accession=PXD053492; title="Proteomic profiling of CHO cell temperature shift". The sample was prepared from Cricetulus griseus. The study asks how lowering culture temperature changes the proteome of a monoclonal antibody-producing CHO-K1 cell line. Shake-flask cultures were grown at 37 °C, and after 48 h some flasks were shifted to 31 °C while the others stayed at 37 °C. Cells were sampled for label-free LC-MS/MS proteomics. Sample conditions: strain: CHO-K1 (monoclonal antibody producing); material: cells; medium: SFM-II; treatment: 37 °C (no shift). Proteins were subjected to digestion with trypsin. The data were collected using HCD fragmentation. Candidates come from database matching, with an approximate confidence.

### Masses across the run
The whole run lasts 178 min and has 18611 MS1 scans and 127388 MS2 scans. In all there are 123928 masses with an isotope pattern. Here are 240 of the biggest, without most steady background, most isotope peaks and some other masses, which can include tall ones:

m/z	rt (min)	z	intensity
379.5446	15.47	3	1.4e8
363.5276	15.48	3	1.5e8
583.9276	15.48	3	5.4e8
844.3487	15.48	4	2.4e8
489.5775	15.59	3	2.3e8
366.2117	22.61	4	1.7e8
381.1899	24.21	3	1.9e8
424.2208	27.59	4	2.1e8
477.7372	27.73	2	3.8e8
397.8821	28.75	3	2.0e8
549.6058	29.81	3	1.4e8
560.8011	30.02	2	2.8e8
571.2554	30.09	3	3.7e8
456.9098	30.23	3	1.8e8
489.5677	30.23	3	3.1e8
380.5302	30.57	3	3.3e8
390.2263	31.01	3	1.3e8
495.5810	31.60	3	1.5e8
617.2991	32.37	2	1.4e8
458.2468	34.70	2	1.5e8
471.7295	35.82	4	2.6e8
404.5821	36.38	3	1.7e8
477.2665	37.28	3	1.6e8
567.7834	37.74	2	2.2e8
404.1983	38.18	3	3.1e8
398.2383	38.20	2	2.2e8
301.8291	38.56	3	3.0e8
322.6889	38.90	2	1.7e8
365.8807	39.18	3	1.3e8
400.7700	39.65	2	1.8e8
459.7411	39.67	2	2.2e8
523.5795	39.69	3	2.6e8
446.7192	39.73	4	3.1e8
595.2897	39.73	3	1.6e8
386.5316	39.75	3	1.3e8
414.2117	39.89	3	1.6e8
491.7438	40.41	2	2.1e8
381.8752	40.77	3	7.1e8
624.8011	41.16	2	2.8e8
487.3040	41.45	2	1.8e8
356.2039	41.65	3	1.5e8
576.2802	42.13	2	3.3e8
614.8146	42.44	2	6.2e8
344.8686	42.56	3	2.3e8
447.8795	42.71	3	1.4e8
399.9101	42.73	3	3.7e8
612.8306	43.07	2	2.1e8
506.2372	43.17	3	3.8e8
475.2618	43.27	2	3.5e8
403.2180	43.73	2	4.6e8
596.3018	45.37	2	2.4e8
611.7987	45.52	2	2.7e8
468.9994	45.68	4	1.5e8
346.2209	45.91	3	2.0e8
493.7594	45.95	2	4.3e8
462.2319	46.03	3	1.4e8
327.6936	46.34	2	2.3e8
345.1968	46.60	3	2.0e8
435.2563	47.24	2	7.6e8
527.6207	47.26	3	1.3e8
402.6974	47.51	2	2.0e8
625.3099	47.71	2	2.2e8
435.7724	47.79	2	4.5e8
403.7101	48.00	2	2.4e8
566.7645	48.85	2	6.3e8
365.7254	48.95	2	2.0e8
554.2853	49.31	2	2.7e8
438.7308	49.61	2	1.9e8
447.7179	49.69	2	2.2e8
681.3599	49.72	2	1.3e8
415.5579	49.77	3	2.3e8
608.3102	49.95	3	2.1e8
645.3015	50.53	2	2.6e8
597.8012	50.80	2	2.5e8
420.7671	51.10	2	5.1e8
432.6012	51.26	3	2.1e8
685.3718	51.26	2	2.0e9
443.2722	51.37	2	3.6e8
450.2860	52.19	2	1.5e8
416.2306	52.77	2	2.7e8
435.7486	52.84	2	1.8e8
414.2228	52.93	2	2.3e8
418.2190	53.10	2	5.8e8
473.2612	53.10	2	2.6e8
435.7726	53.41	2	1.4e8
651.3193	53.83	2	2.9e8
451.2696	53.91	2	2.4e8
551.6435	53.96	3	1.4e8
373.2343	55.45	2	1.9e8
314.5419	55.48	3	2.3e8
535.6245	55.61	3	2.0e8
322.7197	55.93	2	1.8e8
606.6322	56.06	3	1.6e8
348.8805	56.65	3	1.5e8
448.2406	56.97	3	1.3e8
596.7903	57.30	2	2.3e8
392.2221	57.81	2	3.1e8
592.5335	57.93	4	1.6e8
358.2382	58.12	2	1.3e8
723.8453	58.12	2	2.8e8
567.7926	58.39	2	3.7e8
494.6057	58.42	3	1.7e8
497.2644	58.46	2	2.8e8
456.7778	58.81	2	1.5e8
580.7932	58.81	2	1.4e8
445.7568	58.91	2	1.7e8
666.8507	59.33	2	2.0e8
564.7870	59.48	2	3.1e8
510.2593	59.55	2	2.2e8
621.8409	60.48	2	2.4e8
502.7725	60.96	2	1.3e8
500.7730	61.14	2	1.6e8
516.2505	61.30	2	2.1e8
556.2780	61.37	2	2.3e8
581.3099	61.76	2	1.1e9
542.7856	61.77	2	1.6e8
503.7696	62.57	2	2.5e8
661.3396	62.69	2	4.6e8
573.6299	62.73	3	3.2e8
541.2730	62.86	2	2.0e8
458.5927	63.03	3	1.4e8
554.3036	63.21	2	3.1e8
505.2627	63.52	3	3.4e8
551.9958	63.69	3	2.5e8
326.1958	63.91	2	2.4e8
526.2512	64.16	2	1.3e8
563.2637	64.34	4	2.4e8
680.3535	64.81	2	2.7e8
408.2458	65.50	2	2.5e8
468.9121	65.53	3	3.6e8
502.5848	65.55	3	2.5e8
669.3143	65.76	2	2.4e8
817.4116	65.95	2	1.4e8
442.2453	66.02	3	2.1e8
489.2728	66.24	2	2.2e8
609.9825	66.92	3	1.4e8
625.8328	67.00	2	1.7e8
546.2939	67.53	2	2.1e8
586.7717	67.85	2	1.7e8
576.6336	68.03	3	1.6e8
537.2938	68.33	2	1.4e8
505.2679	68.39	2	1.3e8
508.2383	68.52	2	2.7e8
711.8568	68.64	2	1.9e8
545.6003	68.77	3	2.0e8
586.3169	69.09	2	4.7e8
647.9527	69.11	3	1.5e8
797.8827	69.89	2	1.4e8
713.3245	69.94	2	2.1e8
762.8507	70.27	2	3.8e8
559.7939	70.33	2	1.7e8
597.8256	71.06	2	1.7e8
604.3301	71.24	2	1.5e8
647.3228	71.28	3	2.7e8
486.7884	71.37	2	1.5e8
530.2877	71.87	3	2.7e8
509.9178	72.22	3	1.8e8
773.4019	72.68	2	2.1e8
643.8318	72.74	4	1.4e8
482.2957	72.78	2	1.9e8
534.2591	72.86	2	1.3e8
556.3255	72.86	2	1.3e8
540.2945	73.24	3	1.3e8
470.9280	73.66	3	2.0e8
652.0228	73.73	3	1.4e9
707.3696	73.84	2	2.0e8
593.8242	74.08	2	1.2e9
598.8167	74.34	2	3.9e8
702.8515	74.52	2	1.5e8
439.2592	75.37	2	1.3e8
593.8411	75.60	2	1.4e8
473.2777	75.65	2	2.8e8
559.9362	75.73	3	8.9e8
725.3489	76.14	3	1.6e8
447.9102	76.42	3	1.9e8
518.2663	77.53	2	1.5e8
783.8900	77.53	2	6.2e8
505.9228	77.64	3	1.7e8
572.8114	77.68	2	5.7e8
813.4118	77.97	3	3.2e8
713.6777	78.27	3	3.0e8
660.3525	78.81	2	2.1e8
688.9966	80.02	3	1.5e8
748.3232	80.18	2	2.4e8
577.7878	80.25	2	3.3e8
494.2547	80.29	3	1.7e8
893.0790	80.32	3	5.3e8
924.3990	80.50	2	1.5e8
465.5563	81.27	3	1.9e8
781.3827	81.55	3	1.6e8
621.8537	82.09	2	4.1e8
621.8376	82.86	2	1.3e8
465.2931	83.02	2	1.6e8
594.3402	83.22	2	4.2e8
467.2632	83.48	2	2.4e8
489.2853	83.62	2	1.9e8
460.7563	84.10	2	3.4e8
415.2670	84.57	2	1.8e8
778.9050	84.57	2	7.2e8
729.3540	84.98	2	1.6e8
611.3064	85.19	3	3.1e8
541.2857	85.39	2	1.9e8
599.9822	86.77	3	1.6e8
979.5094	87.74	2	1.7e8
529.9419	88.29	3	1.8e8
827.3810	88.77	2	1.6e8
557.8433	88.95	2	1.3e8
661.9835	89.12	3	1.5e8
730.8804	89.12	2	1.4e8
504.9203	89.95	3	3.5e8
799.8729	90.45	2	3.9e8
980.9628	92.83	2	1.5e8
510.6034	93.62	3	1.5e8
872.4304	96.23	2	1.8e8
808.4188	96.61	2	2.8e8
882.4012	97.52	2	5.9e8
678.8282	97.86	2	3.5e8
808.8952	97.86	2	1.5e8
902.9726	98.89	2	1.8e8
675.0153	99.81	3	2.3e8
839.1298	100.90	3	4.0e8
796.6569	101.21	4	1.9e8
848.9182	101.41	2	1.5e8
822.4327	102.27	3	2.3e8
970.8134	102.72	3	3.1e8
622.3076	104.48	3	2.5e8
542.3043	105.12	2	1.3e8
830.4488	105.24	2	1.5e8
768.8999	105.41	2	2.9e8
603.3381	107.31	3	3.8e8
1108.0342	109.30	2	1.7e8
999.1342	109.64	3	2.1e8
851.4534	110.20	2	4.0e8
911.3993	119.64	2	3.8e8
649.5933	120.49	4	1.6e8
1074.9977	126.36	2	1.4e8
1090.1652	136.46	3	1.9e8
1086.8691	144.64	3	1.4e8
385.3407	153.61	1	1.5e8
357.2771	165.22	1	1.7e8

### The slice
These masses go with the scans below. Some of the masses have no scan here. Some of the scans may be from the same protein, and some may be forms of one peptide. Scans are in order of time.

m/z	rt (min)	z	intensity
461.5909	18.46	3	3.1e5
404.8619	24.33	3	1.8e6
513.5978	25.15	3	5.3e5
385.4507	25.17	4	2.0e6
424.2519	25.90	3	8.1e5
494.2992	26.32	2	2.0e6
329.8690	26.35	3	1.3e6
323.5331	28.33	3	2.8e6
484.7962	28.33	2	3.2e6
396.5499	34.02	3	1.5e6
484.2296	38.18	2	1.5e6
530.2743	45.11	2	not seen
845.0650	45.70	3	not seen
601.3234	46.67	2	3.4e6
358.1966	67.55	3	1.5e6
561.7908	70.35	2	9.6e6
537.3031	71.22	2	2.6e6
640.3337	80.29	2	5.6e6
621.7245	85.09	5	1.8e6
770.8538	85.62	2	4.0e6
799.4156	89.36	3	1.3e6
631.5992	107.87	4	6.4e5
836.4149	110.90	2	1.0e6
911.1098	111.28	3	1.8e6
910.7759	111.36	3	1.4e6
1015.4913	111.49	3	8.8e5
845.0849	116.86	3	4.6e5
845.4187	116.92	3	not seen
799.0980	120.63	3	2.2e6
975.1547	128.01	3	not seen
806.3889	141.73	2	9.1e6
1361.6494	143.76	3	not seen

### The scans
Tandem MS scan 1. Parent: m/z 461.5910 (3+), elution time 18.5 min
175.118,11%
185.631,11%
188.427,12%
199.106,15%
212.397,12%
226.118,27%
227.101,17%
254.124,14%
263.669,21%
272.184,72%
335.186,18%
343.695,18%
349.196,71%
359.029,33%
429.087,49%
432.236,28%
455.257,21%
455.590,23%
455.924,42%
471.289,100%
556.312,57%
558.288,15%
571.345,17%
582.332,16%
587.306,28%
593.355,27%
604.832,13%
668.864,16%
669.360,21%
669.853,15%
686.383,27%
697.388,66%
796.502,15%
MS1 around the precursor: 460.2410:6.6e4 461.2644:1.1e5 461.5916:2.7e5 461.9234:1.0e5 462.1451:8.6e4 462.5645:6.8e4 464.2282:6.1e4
Fragment annotation: 471.289 y4 | 697.388 y6 | 349.196 y6++ | 571.345 b6 | 686.383 b7 | 343.695 b7++ | 582.332 y5-H2O | 455.257 b5-NH3 | 669.360 b7-NH3 | 335.186 b7-NH3++ | 455.590 p-H2O+++ | 455.924 p-NH3+++ | 199.106 PE-CO internal | 226.118 PQ internal | 227.101 PE internal
Possible identities:
#1 KKGSAVDPEPQVK [90%]

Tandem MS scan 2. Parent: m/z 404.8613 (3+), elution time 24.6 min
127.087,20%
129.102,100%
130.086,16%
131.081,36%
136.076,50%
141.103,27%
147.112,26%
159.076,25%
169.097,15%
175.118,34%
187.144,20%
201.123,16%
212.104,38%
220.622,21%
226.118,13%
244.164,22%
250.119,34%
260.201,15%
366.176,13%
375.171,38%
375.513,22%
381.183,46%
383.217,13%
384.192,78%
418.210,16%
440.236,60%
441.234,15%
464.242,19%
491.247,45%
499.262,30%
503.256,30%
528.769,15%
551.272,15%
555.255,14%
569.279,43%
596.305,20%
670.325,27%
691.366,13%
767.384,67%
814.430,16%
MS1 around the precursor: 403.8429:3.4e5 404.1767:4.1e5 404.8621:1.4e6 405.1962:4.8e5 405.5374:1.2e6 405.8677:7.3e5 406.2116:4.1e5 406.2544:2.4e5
Fragment annotation: 175.118 y1 | 383.217 y3 | 440.236 y4 | 220.622 y4++ | 569.279 y5 | 670.325 y6 | 767.384 y7 | 384.192 y7++ | 381.183 y10+++ | 169.097 b2 | 551.272 y5-H2O | 141.103 a2 | 136.076 immonium Y
Possible identities:
#1 APNYPTEGAHR [99%]

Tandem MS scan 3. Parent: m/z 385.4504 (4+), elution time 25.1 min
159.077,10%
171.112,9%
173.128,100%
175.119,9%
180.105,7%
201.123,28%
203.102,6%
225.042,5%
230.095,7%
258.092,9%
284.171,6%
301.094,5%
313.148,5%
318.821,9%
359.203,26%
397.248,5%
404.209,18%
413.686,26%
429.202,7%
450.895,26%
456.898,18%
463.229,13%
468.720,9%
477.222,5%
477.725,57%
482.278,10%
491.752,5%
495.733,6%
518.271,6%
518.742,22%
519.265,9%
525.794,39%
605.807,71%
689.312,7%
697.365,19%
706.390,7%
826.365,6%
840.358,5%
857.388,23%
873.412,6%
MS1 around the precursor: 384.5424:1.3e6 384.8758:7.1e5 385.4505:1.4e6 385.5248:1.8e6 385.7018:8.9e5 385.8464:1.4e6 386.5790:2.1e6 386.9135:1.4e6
Fragment annotation: 175.119 y1 | 359.203 y3 | 180.105 y3++ | 706.390 y6 | 482.278 y8++ | 525.794 y9++ | 605.807 y10++ | 404.209 y10+++ | 456.898 y12+++ | 171.112 b2
Possible identities:
#1 GLGTC[+57.0215]STRPIHPSR [99%]

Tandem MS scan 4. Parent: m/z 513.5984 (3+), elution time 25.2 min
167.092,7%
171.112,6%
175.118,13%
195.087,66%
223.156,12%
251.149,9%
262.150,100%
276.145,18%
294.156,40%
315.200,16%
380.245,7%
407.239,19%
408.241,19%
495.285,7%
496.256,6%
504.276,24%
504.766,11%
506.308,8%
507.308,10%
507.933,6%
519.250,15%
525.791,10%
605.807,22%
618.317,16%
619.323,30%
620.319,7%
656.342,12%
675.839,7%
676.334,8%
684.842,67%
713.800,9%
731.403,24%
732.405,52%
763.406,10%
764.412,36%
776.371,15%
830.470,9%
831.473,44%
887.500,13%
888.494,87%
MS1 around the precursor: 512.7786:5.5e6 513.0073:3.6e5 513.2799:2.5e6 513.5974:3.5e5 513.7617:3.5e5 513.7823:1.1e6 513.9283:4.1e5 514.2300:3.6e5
The same neutral mass as scan 3, in a different charge state and at about the same time. The peaks in common include scan 3's b2, y1, y9++ and y10++.
Fragment annotation: 175.118 y1 | 262.150 y2 | 496.256 y4 | 525.791 y9++ | 605.807 y10++ | 684.842 y12++ | 171.112 b2 | 675.839 y12-H2O++ | 676.334 y12-NH3++
Possible identities:
#1 GLGTC[+57.0215]STRPIHPSR [99%]
Another precursor seems to contribute: HGVIVAADSR (2+, m/z 512.78): 195.087 b2 | 294.156 b3 | 407.239 b4 | 506.308 b5 | 519.250 y5 | 618.317 y6 | 731.403 y7 | 763.406 b8 | 830.470 y8

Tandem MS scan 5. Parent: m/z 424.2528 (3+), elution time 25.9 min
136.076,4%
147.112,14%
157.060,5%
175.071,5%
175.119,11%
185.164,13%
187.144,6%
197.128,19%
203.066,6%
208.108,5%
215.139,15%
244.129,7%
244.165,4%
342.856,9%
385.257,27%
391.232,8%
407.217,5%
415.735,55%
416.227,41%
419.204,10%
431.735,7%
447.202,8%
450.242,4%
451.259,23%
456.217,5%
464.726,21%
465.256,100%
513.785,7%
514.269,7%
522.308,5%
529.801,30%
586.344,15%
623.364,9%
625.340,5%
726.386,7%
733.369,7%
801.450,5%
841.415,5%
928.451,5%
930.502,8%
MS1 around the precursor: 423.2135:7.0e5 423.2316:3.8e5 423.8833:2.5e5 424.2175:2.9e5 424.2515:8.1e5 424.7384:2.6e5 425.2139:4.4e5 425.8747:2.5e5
Fragment annotation: 175.119 y1 | 930.502 y8 | 529.801 y9++ | 586.344 y10++ | 391.232 y10+++ | 185.164 a2
Possible identities:
#1 VLKEQADKLAR [90%]

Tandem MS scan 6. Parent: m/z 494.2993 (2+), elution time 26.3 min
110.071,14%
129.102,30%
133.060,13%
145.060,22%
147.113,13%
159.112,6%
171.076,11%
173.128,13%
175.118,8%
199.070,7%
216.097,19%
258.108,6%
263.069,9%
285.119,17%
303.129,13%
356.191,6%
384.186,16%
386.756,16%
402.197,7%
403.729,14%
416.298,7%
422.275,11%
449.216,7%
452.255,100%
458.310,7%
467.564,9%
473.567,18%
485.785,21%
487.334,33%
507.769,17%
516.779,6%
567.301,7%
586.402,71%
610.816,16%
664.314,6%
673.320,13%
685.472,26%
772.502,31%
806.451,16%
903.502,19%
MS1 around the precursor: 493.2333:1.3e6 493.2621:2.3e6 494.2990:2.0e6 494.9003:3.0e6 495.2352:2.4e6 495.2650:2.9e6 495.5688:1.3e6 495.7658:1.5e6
Fragment annotation: 147.113 y1 | 416.298 y3 | 487.334 y4 | 586.402 y5 | 685.472 y6 | 772.502 y7 | 386.756 y7++ | 422.275 y8++ | 145.060 b2 | 216.097 b3 | 303.129 b4 | 402.197 b5 | 129.102 y1-H2O | 285.119 b4-H2O | 384.186 b5-H2O | 485.785 p-NH3++
Possible identities:
#1 SGASVVAIRK [99%]

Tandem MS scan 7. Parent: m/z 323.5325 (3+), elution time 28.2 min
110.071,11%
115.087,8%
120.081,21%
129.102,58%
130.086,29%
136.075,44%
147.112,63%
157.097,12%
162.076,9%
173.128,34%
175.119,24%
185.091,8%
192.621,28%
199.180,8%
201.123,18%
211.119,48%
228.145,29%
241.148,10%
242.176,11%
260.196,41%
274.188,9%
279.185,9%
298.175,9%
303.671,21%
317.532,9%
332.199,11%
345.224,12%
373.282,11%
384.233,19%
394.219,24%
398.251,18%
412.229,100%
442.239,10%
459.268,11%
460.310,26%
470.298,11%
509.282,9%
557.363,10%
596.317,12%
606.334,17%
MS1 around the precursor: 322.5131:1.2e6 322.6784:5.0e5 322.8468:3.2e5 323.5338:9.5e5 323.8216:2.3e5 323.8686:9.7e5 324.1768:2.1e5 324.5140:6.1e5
Fragment annotation: 147.112 y1 | 260.196 y2 | 373.282 y3 | 460.310 y4 | 557.363 y5 | 279.185 y5++ | 228.145 b2 | 412.229 b4 | 509.282 b5 | 596.317 b6 | 129.102 y1-H2O | 130.086 y1-NH3 | 211.119 b2-NH3 | 394.219 b4-H2O | 384.233 a4 | 317.532 p-H2O+++ | 157.097 PS-CO internal | 173.128 SI-CO internal | 185.091 PS internal | 201.123 SI internal | 298.175 PSI internal
Possible identities:
#1 ARPSPSIIK [99%]

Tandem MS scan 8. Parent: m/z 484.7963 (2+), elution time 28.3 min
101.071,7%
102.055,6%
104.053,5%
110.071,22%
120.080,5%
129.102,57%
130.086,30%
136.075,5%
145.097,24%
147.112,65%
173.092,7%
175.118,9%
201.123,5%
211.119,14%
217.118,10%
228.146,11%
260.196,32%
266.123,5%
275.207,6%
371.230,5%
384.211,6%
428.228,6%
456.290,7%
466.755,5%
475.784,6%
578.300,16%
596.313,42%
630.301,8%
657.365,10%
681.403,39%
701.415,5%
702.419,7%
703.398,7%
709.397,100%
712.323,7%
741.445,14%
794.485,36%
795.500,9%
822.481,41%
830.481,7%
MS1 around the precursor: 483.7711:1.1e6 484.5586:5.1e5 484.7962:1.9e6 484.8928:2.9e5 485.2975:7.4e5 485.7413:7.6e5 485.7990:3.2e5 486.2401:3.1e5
The same neutral mass as scan 7, in a different charge state and at about the same time. Recurring here: that scan's b2, b6, y1 and y2.
Fragment annotation: 147.112 y1 | 260.196 y2 | 741.445 y7 | 371.230 y7++ | 228.146 b2 | 596.313 b6 | 709.397 b7 | 822.481 b8 | 129.102 y1-H2O | 130.086 y1-NH3 | 211.119 b2-NH3 | 578.300 b6-H2O | 681.403 a7 | 794.485 a8 | 201.123 SI internal
Possible identities:
#1 ARPSPSIIK [99%]

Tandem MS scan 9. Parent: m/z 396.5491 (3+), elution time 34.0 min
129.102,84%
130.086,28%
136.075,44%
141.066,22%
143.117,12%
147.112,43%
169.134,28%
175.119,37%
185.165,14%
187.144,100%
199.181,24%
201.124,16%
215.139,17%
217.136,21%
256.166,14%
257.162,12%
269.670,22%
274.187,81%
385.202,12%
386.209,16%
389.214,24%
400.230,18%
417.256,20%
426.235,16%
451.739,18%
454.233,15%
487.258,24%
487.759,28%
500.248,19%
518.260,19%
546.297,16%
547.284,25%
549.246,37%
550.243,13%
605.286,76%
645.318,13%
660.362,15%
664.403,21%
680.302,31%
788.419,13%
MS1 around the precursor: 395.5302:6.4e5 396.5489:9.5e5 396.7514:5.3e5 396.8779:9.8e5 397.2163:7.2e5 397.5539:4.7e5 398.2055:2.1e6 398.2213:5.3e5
Fragment annotation: 147.112 y1 | 547.284 y4 | 660.362 y5 | 788.419 y6 | 451.739 y7++ | 487.258 y8++ | 215.139 b2 | 129.102 y1-H2O | 130.086 y1-NH3 | 400.230 y3-H2O | 386.209 y6-NH3++ | 187.144 a2 | 487.759 y8++ iso1
Possible identities:
#1 TLANQLEDRK [99%]

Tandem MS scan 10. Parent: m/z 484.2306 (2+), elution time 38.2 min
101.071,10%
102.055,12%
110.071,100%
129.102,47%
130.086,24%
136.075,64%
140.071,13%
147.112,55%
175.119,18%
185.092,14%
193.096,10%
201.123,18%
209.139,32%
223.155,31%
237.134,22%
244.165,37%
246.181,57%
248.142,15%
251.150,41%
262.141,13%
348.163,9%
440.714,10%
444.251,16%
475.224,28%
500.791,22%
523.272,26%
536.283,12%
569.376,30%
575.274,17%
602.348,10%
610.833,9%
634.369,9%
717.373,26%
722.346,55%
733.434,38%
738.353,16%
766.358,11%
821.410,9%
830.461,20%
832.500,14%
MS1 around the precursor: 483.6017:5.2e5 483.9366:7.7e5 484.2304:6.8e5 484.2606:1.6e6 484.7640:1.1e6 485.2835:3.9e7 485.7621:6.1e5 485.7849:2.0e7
Fragment annotation: 147.112 y1 | 244.165 y2 | 575.274 y5 | 738.353 y6 | 129.102 y1-H2O | 130.086 y1-NH3 | 101.071 a1 | 475.224 p-H2O++ | 102.055 immonium E | 136.075 immonium Y
Possible identities:
#1 QTYAEMPK [99%]

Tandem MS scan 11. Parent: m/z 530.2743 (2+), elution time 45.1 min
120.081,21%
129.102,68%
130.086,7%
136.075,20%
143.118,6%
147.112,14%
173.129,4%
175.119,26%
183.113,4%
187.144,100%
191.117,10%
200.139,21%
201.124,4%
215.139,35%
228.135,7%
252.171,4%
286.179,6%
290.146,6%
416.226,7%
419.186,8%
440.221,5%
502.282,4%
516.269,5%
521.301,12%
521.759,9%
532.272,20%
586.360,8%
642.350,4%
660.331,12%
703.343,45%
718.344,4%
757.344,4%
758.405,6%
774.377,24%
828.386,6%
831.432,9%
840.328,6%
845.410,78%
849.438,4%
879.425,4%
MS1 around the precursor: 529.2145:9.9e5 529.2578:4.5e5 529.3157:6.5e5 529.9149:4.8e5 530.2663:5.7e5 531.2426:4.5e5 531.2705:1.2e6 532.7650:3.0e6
Against scan 9, this peptide measures about 128.09 Da lighter. Recurring here: that scan's b2. Shifted by that mass: that scan's y4 to 419.186 (y3 here), y5 to 532.272 (y4 here), y6 to 660.331 (y5 here).
Fragment annotation: 175.119 y1 | 290.146 y2 | 419.186 y3 | 532.272 y4 | 660.331 y5 | 774.377 y6 | 845.410 y7 | 215.139 b2 | 286.179 b3 | 757.344 y6-NH3 | 828.386 y7-NH3 | 187.144 a2 | 521.759 p-NH3++
Possible identities:
#1 TLANQLEDR [99%]

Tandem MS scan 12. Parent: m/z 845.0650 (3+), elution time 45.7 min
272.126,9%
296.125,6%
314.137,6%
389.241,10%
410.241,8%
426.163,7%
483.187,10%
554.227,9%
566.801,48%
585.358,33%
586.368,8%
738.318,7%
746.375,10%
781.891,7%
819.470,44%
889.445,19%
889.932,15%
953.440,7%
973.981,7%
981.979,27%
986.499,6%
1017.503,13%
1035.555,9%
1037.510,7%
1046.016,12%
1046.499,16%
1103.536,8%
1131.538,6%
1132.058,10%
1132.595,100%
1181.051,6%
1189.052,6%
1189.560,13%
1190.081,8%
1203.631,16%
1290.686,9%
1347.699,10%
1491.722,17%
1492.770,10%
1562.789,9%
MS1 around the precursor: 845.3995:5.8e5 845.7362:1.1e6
Fragment annotation: 389.241 y3 | 585.358 y5 | 819.470 y7 | 410.241 y7++ | 1035.555 y9 | 1132.595 y10 | 566.801 y10++ | 1203.631 y11 | 1290.686 y12 | 1347.699 y13 | 1491.722 y15 | 746.375 y15++ | 1562.789 y16 | 781.891 y16++ | 889.445 y18++ | 981.979 y20++ | 1017.503 y21++ | 1046.016 y22++ | 1131.538 y24++ | 1189.052 y25++ | 272.126 b3 | 1037.510 y22-NH3++ | 426.163 b5-NH3 | 483.187 b6-NH3 | 554.227 b7-NH3 | 738.318 b9-H2O | 296.125 PSE-H2O internal | 314.137 PSE internal | 1189.560 y25++ iso1
Possible identities:
#1 GVDGNGAGQSQAGSGSAPSEPHPVLEK [99%]

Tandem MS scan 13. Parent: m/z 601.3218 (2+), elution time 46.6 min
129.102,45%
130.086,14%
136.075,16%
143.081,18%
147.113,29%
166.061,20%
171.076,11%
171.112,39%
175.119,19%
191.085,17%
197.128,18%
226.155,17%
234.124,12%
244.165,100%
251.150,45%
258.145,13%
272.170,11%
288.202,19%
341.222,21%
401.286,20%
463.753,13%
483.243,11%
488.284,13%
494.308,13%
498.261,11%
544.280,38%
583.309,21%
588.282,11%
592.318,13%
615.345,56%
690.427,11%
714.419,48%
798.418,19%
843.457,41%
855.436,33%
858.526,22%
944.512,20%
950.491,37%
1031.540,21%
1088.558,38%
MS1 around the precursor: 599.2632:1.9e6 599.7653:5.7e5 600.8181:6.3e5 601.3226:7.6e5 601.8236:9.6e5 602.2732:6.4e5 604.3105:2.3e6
Fragment annotation: 147.113 y1 | 244.165 y2 | 615.345 y6 | 714.419 y7 | 843.457 y8 | 944.512 y9 | 1031.540 y10 | 1088.558 y11 | 171.112 b2 | 258.145 b3 | 129.102 y1-H2O | 130.086 y1-NH3 | 226.155 y2-H2O | 463.753 y9-H2O++ | 592.318 p-H2O++ | 197.128 VP internal
Possible identities:
#1 LGSTEVANSVPK [99%]

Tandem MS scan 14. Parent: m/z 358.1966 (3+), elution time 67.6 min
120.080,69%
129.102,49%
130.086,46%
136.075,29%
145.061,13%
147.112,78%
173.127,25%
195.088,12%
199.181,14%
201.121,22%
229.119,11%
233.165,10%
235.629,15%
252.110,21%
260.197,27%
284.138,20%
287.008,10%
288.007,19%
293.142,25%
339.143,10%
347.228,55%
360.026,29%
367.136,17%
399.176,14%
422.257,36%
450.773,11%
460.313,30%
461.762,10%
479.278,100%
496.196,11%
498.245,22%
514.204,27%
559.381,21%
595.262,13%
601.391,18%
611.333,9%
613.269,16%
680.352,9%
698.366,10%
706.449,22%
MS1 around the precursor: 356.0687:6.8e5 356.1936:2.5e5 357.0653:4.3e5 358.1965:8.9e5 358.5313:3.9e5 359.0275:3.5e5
Fragment annotation: 147.112 y1 | 260.197 y2 | 460.313 y4 | 559.381 y5 | 613.269 b6 | 129.102 y1-H2O | 130.086 y1-NH3
Possible identities:
#1 [-17.0265]-QGTM[+15.9949]PVSLLK [85%]

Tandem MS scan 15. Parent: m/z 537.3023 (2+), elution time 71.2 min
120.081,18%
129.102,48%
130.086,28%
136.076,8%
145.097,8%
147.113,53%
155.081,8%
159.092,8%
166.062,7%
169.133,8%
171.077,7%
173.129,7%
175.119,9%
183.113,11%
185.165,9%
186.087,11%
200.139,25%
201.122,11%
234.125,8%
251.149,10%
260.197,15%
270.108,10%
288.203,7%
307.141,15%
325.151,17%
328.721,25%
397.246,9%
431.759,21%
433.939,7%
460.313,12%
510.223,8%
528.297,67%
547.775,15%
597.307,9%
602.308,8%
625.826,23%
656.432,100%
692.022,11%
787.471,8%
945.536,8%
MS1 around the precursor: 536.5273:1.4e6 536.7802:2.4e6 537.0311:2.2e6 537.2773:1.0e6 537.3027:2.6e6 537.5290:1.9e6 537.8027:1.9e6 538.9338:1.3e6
Against scan 14, this peptide measures about 1.02 Da heavier. Recurring here: scan 14's y1, y2 and y4.
Fragment annotation: 147.113 y1 | 260.197 y2 | 460.313 y4 | 656.432 y6 | 328.721 y6++ | 787.471 y7 | 945.536 y9 | 186.087 b2 | 129.102 y1-H2O | 130.086 y1-NH3 | 270.108 b3-NH3 | 528.297 p-H2O++ | 173.129 SL-CO internal | 183.113 SL-H2O internal | 201.122 SL internal | 397.246 PVSL internal
Possible identities:
#1 QGTMPVSLLK [99%]

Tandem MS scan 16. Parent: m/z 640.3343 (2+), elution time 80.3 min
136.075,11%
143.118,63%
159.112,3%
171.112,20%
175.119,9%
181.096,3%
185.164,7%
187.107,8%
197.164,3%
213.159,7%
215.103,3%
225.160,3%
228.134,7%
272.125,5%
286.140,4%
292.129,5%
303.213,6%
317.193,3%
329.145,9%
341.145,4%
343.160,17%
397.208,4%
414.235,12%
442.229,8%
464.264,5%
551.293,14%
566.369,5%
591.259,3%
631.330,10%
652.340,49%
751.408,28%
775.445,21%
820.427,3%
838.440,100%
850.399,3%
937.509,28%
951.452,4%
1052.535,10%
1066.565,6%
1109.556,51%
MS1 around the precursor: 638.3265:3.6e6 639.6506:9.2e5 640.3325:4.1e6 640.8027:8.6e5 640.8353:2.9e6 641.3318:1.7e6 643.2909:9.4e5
Fragment annotation: 175.119 y1 | 317.193 y3 | 464.264 y4 | 551.293 y5 | 652.340 y6 | 751.408 y7 | 838.440 y8 | 937.509 y9 | 1052.535 y10 | 1109.556 y11 | 171.112 b2 | 228.134 b3 | 343.160 b4 | 442.229 b5 | 820.427 y8-H2O | 143.118 a2 | 414.235 a5 | 631.330 p-H2O++ | 159.112 VS-CO internal | 187.107 VS internal | 215.103 DV internal | 272.125 GDV internal | 286.140 IGD internal
Possible identities:
#1 GIGDVSVTSFAAR [99%]

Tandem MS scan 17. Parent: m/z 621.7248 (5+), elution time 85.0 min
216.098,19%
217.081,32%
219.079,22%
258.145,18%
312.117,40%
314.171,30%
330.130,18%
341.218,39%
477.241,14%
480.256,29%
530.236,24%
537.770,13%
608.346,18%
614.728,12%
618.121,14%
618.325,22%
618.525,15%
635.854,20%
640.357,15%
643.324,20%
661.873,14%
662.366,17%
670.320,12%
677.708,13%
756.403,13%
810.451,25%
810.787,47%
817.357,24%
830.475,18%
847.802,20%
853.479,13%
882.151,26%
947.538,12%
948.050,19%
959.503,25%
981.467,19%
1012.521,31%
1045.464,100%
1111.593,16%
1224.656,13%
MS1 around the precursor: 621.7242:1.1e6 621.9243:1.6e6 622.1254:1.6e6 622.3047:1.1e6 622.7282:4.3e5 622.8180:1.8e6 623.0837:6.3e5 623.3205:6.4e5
Fragment annotation: 530.236 y4 | 643.324 y5 | 756.403 y6 | 1012.521 y9 | 1111.593 y10 | 1224.656 y11 | 947.538 y17++ | 677.708 y18+++ | 810.451 y22+++ | 882.151 y24+++ | 330.130 b3 | 312.117 b3-H2O | 618.121 p-H2O^5 | 618.325 p-NH3^5 | 341.218 IVGA internal | 618.525 p-NH3^5 iso1 | 810.787 y22+++ iso1
Possible identities:
#1 [+42.0106]-ATDMSQGELVHPKPHPLIVGAQLIHMDK [90%]

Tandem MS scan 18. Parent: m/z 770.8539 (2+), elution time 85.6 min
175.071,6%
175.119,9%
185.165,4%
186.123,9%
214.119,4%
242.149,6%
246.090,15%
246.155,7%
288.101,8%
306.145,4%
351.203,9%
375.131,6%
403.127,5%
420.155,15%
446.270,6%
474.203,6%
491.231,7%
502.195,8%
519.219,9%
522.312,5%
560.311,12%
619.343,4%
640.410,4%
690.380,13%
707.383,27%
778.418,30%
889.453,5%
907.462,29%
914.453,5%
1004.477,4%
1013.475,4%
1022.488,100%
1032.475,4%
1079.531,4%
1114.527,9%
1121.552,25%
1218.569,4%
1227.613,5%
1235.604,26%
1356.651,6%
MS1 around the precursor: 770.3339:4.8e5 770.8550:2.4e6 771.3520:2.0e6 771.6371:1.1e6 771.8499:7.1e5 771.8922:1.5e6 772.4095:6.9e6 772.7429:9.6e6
Fragment annotation: 175.119 y1 | 246.155 y2 | 446.270 y4 | 560.311 y5 | 707.383 y6 | 778.418 y7 | 907.462 y8 | 1022.488 y9 | 1121.552 y10 | 1235.604 y11 | 175.071 b2 | 420.155 b4 | 519.219 b5 | 889.453 y8-H2O | 1004.477 y9-H2O | 1218.569 y11-NH3 | 288.101 b3-H2O | 403.127 b4-NH3 | 502.195 b5-NH3 | 186.123 NV-CO internal | 214.119 NV internal | 246.090 MN internal
Possible identities:
#1 SSMNVDEAFNSLAR [99%]

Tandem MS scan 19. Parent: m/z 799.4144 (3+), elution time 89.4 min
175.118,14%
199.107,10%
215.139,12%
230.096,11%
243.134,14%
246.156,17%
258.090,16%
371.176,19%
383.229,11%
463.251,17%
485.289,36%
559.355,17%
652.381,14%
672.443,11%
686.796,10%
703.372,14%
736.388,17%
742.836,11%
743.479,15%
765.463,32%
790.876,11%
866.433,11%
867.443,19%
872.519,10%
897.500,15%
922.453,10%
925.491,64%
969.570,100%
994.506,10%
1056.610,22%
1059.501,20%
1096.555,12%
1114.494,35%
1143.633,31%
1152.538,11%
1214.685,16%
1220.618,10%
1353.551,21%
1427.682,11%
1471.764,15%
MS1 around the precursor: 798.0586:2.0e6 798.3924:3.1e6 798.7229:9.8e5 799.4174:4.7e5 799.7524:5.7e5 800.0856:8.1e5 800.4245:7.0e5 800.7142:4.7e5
Fragment annotation: 175.118 y1 | 559.355 y5 | 672.443 y6 | 743.479 y7 | 872.519 y8 | 969.570 y9 | 485.289 y9++ | 1056.610 y10 | 1143.633 y11 | 1214.685 y12 | 1471.764 y14 | 736.388 y14++ | 652.381 b6 | 765.463 b7 | 383.229 b7++ | 925.491 b8 | 463.251 b8++ | 1427.682 b13 | 897.500 a8 | 215.139 LT internal | 230.096 C[+57.0215]P-CO internal | 258.090 C[+57.0215]P internal | 371.176 IC[+57.0215]P internal
Possible identities:
#1 GLRPEVIC[+57.0215]PC[+57.0215]ASSPEALTVAIR [99%]

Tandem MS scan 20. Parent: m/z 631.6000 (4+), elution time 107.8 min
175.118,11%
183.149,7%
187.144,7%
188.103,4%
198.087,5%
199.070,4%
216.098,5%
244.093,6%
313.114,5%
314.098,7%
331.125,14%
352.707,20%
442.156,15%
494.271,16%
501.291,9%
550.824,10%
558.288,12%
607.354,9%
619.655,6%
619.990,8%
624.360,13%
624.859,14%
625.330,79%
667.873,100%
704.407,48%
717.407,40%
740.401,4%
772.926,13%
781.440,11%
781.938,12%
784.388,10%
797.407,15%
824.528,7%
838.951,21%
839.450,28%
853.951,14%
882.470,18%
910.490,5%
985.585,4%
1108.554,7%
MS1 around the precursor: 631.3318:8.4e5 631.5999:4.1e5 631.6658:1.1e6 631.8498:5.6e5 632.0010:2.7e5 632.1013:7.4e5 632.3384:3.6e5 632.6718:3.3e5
Fragment annotation: 175.118 y1 | 494.271 y4 | 607.354 y5 | 704.407 y6 | 352.707 y6++ | 558.288 b6 | 784.388 b8 | 1108.554 b11 | 797.407 b15++ | 853.951 b16++ | 910.490 b17++ | 198.087 GSA-H2O internal | 216.098 GSA internal
Possible identities:
#1 KGSAVDPEPQVKLEDILPLAFTR [90%]

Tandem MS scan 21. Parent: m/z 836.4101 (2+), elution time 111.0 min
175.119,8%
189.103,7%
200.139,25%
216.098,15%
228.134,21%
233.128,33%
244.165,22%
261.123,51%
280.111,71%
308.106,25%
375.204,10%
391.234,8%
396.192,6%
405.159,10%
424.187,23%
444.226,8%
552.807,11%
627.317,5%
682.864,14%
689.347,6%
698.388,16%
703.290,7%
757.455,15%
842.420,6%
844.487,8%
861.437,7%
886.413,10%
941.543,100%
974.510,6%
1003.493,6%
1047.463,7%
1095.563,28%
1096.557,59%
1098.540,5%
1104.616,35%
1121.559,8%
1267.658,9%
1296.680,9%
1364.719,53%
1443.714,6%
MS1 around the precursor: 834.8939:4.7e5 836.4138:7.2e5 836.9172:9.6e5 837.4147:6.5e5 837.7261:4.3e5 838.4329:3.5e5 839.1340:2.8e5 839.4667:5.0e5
Fragment annotation: 244.165 y2 | 391.234 y3 | 757.455 y7 | 844.487 y8 | 941.543 y9 | 1104.616 y10 | 552.807 y10++ | 1267.658 y11 | 1364.719 y12 | 682.864 y12++ | 308.106 b2 | 405.159 b3 | 280.111 a2 | 233.128 PY-CO internal | 261.123 PY internal | 424.187 PYY internal
Possible identities:
#1 C[+57.0215]FPYYPSPGVLFPK [99%]

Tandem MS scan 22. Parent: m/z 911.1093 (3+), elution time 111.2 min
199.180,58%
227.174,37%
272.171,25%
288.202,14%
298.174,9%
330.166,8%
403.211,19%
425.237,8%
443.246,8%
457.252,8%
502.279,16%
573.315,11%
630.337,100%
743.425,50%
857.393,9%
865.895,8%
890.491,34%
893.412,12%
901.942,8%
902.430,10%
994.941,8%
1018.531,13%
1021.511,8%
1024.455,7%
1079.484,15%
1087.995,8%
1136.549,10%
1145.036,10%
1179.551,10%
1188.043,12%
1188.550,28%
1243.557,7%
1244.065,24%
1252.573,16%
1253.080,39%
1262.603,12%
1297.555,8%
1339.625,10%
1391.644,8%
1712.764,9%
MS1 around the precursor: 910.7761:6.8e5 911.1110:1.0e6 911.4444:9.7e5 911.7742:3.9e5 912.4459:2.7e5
Fragment annotation: 272.171 y2 | 403.211 y3 | 502.279 y4 | 573.315 y5 | 630.337 y6 | 743.425 y7 | 890.491 y8 | 1018.531 y9 | 1262.603 y11 | 1391.644 y12 | 902.430 y15++ | 1087.995 y18++ | 1188.043 y20++ | 1252.573 y21++ | 227.174 b2 | 443.246 b4 | 1712.764 b14 | 893.412 y15-H2O++ | 1079.484 y18-NH3++ | 1179.551 y20-NH3++ | 1243.557 y21-H2O++ | 1244.065 y21-NH3++ | 425.237 b4-H2O | 199.180 a2 | 330.166 LES internal | 1188.550 y20++ iso1 | 1253.080 y21++ iso1
Possible identities:
#1 LLESLQENHFQEDEQFLGAVMPR with an M+1 precursor [55%]
#2 LLESLQEN[+0.9840]HFQEDEQFLGAVMPR [30%]
Deamidation and a 13C precursor both add about 1 Da.

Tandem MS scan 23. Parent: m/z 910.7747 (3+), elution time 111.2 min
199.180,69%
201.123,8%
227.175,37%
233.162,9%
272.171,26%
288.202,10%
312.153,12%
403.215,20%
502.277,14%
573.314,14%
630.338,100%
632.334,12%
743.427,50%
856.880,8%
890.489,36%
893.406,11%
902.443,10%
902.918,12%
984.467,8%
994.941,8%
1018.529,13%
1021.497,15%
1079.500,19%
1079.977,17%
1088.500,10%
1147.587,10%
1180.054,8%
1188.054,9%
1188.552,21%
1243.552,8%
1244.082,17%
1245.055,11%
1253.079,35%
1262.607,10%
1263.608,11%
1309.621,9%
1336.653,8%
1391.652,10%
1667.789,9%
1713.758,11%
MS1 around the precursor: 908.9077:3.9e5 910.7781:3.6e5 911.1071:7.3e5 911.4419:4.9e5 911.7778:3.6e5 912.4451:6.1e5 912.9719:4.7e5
Fragment annotation: 272.171 y2 | 403.215 y3 | 502.277 y4 | 573.314 y5 | 630.338 y6 | 743.427 y7 | 890.489 y8 | 1147.587 y10 | 1262.607 y11 | 1391.652 y12 | 902.443 y15++ | 1188.054 y20++ | 227.175 b2 | 856.880 b14++ | 1079.500 b18++ | 893.406 y15-H2O++ | 1243.552 y21-H2O++ | 1244.082 y21-NH3++ | 199.180 a2 | 201.123 SL internal | 1188.552 y20++ iso1 | 1263.608 y11 iso1
Possible identities:
#1 LLESLQENHFQEDEQFLGAVMPR [99%]

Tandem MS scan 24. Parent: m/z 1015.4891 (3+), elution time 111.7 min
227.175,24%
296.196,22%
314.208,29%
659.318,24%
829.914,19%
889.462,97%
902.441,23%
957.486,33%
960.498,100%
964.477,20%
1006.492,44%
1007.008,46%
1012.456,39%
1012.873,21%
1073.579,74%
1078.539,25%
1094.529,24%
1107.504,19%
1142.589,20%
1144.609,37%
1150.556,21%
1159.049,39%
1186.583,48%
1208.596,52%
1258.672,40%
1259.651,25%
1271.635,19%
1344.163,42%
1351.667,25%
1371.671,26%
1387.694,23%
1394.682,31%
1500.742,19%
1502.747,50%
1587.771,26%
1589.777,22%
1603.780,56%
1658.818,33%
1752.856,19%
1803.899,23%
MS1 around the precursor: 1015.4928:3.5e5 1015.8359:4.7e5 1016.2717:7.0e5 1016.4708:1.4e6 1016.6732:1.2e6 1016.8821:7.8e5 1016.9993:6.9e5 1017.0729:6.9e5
Fragment annotation: 1271.635 y14 | 1500.742 y17 | 1587.771 y18 | 1658.818 y19 | 829.914 y19++ | 964.477 y22++ | 1094.529 y24++ | 1159.049 y25++ | 1208.596 y26++ | 1344.163 y29++ | 1394.682 y30++ | 1150.556 y25-NH3++ | 296.196 TLV-H2O internal | 314.208 TLV internal
Possible identities:
#1 GAQTGTLVEEMVAVASGTAGGDDGGAAGRPLTK [90%]

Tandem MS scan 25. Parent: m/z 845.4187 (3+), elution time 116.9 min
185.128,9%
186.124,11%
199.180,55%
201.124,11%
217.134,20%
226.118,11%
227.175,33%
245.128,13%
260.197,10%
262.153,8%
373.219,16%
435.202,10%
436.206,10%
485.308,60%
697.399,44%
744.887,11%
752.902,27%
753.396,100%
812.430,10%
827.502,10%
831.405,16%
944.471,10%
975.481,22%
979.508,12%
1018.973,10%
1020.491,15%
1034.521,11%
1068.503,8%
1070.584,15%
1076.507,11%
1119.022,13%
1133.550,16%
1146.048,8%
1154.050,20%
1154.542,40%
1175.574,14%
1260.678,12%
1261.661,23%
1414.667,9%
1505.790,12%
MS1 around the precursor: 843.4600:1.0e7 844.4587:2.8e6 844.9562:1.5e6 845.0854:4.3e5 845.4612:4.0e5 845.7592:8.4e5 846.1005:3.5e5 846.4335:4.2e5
Fragment annotation: 1414.667 y12 | 1018.973 y17++ | 1068.503 y18++ | 1119.022 y19++ | 1154.542 y20++ | 227.175 b2 | 753.396 y6-NH3 | 1146.048 y20-NH3++ | 199.180 a2
Possible identities:
#1 LLATVDLEHQAEEDAEYLAFQ[+0.9840]K [35%]
#2 LLATVDLEHQ[+0.9840]AEEDAEYLAFQK [15%]
The fragments leave the site open.

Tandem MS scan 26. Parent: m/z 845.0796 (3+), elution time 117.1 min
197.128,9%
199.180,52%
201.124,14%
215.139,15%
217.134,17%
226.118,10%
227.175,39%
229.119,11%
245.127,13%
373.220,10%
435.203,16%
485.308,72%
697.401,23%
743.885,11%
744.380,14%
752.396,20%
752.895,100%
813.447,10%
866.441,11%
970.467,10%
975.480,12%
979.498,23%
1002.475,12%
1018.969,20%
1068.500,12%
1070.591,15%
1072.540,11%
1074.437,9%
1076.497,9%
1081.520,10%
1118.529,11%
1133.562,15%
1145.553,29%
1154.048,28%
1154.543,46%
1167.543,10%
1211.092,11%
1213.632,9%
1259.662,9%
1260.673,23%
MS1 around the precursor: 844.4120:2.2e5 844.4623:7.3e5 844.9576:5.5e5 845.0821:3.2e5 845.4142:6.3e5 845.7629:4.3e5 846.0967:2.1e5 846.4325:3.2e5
Fragment annotation: 1118.529 y19++ | 1154.048 y20++ | 227.175 b2 | 752.396 y6-NH3 | 199.180 a2 | 1154.543 y20++ iso1
Possible identities:
#1 LLATVDLEHQAEEDAEYLAFQK [60%]

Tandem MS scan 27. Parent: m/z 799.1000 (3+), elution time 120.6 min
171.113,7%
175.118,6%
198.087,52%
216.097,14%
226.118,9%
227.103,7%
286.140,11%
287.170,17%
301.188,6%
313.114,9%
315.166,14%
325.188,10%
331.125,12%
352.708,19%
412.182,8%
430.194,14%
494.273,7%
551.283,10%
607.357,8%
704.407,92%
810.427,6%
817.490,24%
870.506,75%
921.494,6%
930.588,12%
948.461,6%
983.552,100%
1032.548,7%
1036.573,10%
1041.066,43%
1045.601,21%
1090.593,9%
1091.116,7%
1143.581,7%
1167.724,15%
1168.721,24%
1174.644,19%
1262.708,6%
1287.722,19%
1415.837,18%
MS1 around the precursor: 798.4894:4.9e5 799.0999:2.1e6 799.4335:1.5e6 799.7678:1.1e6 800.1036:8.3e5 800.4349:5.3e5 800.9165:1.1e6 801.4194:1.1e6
Against scan 20, the neutral mass is about 128.09 Da lighter. The peaks in common include scan 20's y1, y4, y5, y6 and y6++. Shifted by that mass: scan 20's b6 to 430.194 (b5 here).
Fragment annotation: 175.118 y1 | 494.273 y4 | 607.357 y5 | 704.407 y6 | 352.708 y6++ | 817.490 y7 | 930.588 y8 | 1045.601 y9 | 1174.644 y10 | 1287.722 y11 | 1415.837 y12 | 870.506 y15++ | 983.552 y17++ | 1041.066 y18++ | 1090.593 y19++ | 216.097 b3 | 315.166 b4 | 430.194 b5 | 1032.548 y18-NH3++ | 198.087 b3-H2O | 412.182 b5-H2O | 287.170 a4 | 171.113 AV internal | 226.118 PQ internal | 227.103 PE internal | 286.140 AVD internal | 325.188 PQV internal | 551.283 PEPQV internal
Possible identities:
#1 GSAVDPEPQVKLEDILPLAFTR [99%]

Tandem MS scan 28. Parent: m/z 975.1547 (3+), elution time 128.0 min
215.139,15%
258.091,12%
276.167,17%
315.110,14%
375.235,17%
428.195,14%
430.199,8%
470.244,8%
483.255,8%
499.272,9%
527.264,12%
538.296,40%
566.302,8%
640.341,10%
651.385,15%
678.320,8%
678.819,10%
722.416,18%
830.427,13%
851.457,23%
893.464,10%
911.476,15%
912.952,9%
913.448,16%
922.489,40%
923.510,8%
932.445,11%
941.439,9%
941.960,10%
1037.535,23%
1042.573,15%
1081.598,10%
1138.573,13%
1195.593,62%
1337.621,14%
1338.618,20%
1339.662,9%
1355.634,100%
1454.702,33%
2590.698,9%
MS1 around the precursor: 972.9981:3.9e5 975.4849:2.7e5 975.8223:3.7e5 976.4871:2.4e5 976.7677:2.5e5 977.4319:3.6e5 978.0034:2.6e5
Fragment annotation: 276.167 y2 | 375.235 y3 | 538.296 y4 | 651.385 y5 | 722.416 y6 | 851.457 y7 | 922.489 y8 | 1037.535 y9 | 1138.573 y10 | 1195.593 y11 | 1355.634 y12 | 678.320 y12++ | 1454.702 y13 | 912.952 y16++ | 941.439 y17++ | 215.139 b2 | 830.427 b8 | 1042.573 b10 | 1337.621 y12-H2O | 1338.618 y12-NH3 | 932.445 y17-H2O++ | 911.476 b9-H2O | 1081.598 b11-H2O | 1339.662 b13-NH3 | 258.091 PC[+57.0215] internal | 315.110 GPC[+57.0215] internal | 428.195 LGPC[+57.0215] internal | 470.244 PC[+57.0215]LV internal | 678.819 y12++ iso1 | 913.448 y16++ iso1
Possible identities:
#1 TLSVNSLDVLGPC[+57.0215]LVC[+57.0215]GTDAEAIYVTR [99%]

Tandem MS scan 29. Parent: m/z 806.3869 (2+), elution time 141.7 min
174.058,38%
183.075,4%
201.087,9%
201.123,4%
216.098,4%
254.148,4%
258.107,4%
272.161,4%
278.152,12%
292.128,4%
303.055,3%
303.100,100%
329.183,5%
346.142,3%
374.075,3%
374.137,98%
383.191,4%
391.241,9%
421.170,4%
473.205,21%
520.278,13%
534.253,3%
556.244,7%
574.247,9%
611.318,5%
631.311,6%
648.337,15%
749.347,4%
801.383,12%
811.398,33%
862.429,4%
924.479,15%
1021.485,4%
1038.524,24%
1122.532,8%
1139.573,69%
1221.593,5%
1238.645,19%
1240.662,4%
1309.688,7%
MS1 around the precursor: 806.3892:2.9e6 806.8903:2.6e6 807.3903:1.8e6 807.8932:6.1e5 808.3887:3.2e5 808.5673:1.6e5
Fragment annotation: no ion series assigned
Possible identities: no peptide assigned

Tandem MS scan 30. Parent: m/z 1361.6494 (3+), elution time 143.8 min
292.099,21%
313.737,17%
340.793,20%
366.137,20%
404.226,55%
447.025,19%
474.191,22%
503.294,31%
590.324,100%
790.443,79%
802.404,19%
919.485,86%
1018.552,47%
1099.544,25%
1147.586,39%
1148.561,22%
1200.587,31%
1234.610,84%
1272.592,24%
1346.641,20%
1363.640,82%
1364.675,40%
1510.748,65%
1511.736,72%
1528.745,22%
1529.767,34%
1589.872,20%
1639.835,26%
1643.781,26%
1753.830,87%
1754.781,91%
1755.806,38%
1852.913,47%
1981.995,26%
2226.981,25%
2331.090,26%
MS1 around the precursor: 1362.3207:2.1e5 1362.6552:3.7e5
Fragment annotation: 404.226 y3 | 503.294 y4 | 590.324 y5 | 790.443 y7 | 919.485 y8 | 1018.552 y9 | 1147.586 y10 | 1234.610 y11 | 1510.748 y13 | 1753.830 y15 | 1852.913 y16 | 1099.544 b9 | 1200.587 b10 | 1528.745 b13 | 1643.781 b14 | 1346.641 y12-NH3 | 1511.736 b13-NH3
Possible identities:
#1 EKEEVGQWLTNTIDTLNMQVDQFESEVESLSVQTR [90%]

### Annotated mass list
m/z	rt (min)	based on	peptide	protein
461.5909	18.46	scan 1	KKGSAVDPEPQVK	Hp1bp3
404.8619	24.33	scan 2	APNYPTEGAHR	Nif3l1
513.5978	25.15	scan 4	GLGTC[+57.0215]STRPIHPSR	Nif3l1
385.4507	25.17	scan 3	GLGTC[+57.0215]STRPIHPSR	Nif3l1
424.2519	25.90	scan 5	VLKEQADKLAR	Rab13
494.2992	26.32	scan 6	SGASVVAIRK	Hp1bp3
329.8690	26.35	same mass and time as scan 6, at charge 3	SGASVVAIRK	Hp1bp3
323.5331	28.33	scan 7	ARPSPSIIK	Hp1bp3
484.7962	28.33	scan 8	ARPSPSIIK	Hp1bp3
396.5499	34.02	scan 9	TLANQLEDRK	Riox2
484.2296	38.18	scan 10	QTYAEMPK	Itpa
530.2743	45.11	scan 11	TLANQLEDR	Riox2
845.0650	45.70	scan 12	GVDGNGAGQSQAGSGSAPSEPHPVLEK	Ythdf2
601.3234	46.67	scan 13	LGSTEVANSVPK	Ythdf2
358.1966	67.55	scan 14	[-17.0265]-QGTM[+15.9949]PVSLLK	Nup43
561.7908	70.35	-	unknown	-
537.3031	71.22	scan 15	QGTMPVSLLK	Nup43
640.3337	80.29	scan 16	GIGDVSVTSFAAR	Nif3l1
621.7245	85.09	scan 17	[+42.0106]-ATDMSQGELVHPKPHPLIVGAQLIHMDK	Hp1bp3
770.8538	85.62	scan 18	SSMNVDEAFNSLAR	Rab13
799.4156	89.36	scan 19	GLRPEVIC[+57.0215]PC[+57.0215]ASSPEALTVAIR	Dip2a
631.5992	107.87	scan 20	KGSAVDPEPQVKLEDILPLAFTR	Hp1bp3
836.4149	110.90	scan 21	C[+57.0215]FPYYPSPGVLFPK	Hp1bp3
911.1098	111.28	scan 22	LLESLQENHFQEDEQFLGAVMPR with an M+1 precursor (uncertain)	Sephs1
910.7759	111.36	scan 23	LLESLQENHFQEDEQFLGAVMPR	Sephs1
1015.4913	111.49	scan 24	GAQTGTLVEEMVAVASGTAGGDDGGAAGRPLTK	Slc4a2
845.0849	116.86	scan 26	LLATVDLEHQAEEDAEYLAFQK (uncertain)	Zgpat, if the peptide is right
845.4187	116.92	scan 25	LLATVDLEHQAEEDAEYLAFQ[+0.9840]K (only a guess)	Zgpat, if the peptide is right
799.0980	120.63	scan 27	GSAVDPEPQVKLEDILPLAFTR	Hp1bp3
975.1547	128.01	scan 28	TLSVNSLDVLGPC[+57.0215]LVC[+57.0215]GTDAEAIYVTR	Nup43
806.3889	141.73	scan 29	unknown	-
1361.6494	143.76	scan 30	EKEEVGQWLTNTIDTLNMQVDQFESEVESLSVQTR	Cnot3

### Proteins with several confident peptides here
- Scans 1, 6, 7, 8, 17, 20, 21 and 27: 7 peptides of Heterochromatin protein 1-binding protein 3 (Hp1bp3, G3I486). These scans cover residues 2-29, 176-185, 245-268, 411-424 and 517-525 of its 561 residues.
- Scans 2, 3, 4 and 16: 3 peptides of NIF3-like protein 1 (Nif3l1, G3HUK8). These scans cover residues 173-197 and 217-229 of its 406 residues.
- Scans 5 and 18: 2 peptides of Ras-related protein Rab-13 (Rab13, A0A8C2MV92). These scans cover residues 131-141 and 154-167 of its 203 residues.
- Scans 9 and 11: 2 peptides of Bifunctional lysine-specific demethylase and histidyl-hydroxylase (Riox2, A0A061I8U2). These scans cover residues 314-323 of its 465 residues.
- Scans 12 and 13: 2 peptides of YTH domain-containing family protein (Ythdf2, A0A8C2MDM8). These scans cover residues 194-205 and 365-391 of its 582 residues.
- Scans 14, 15 and 28: 2 peptides of Nucleoporin Nup43 (Nup43, A0A061IIZ7). These scans cover residues 249-258 and 350-376 of its 380 residues.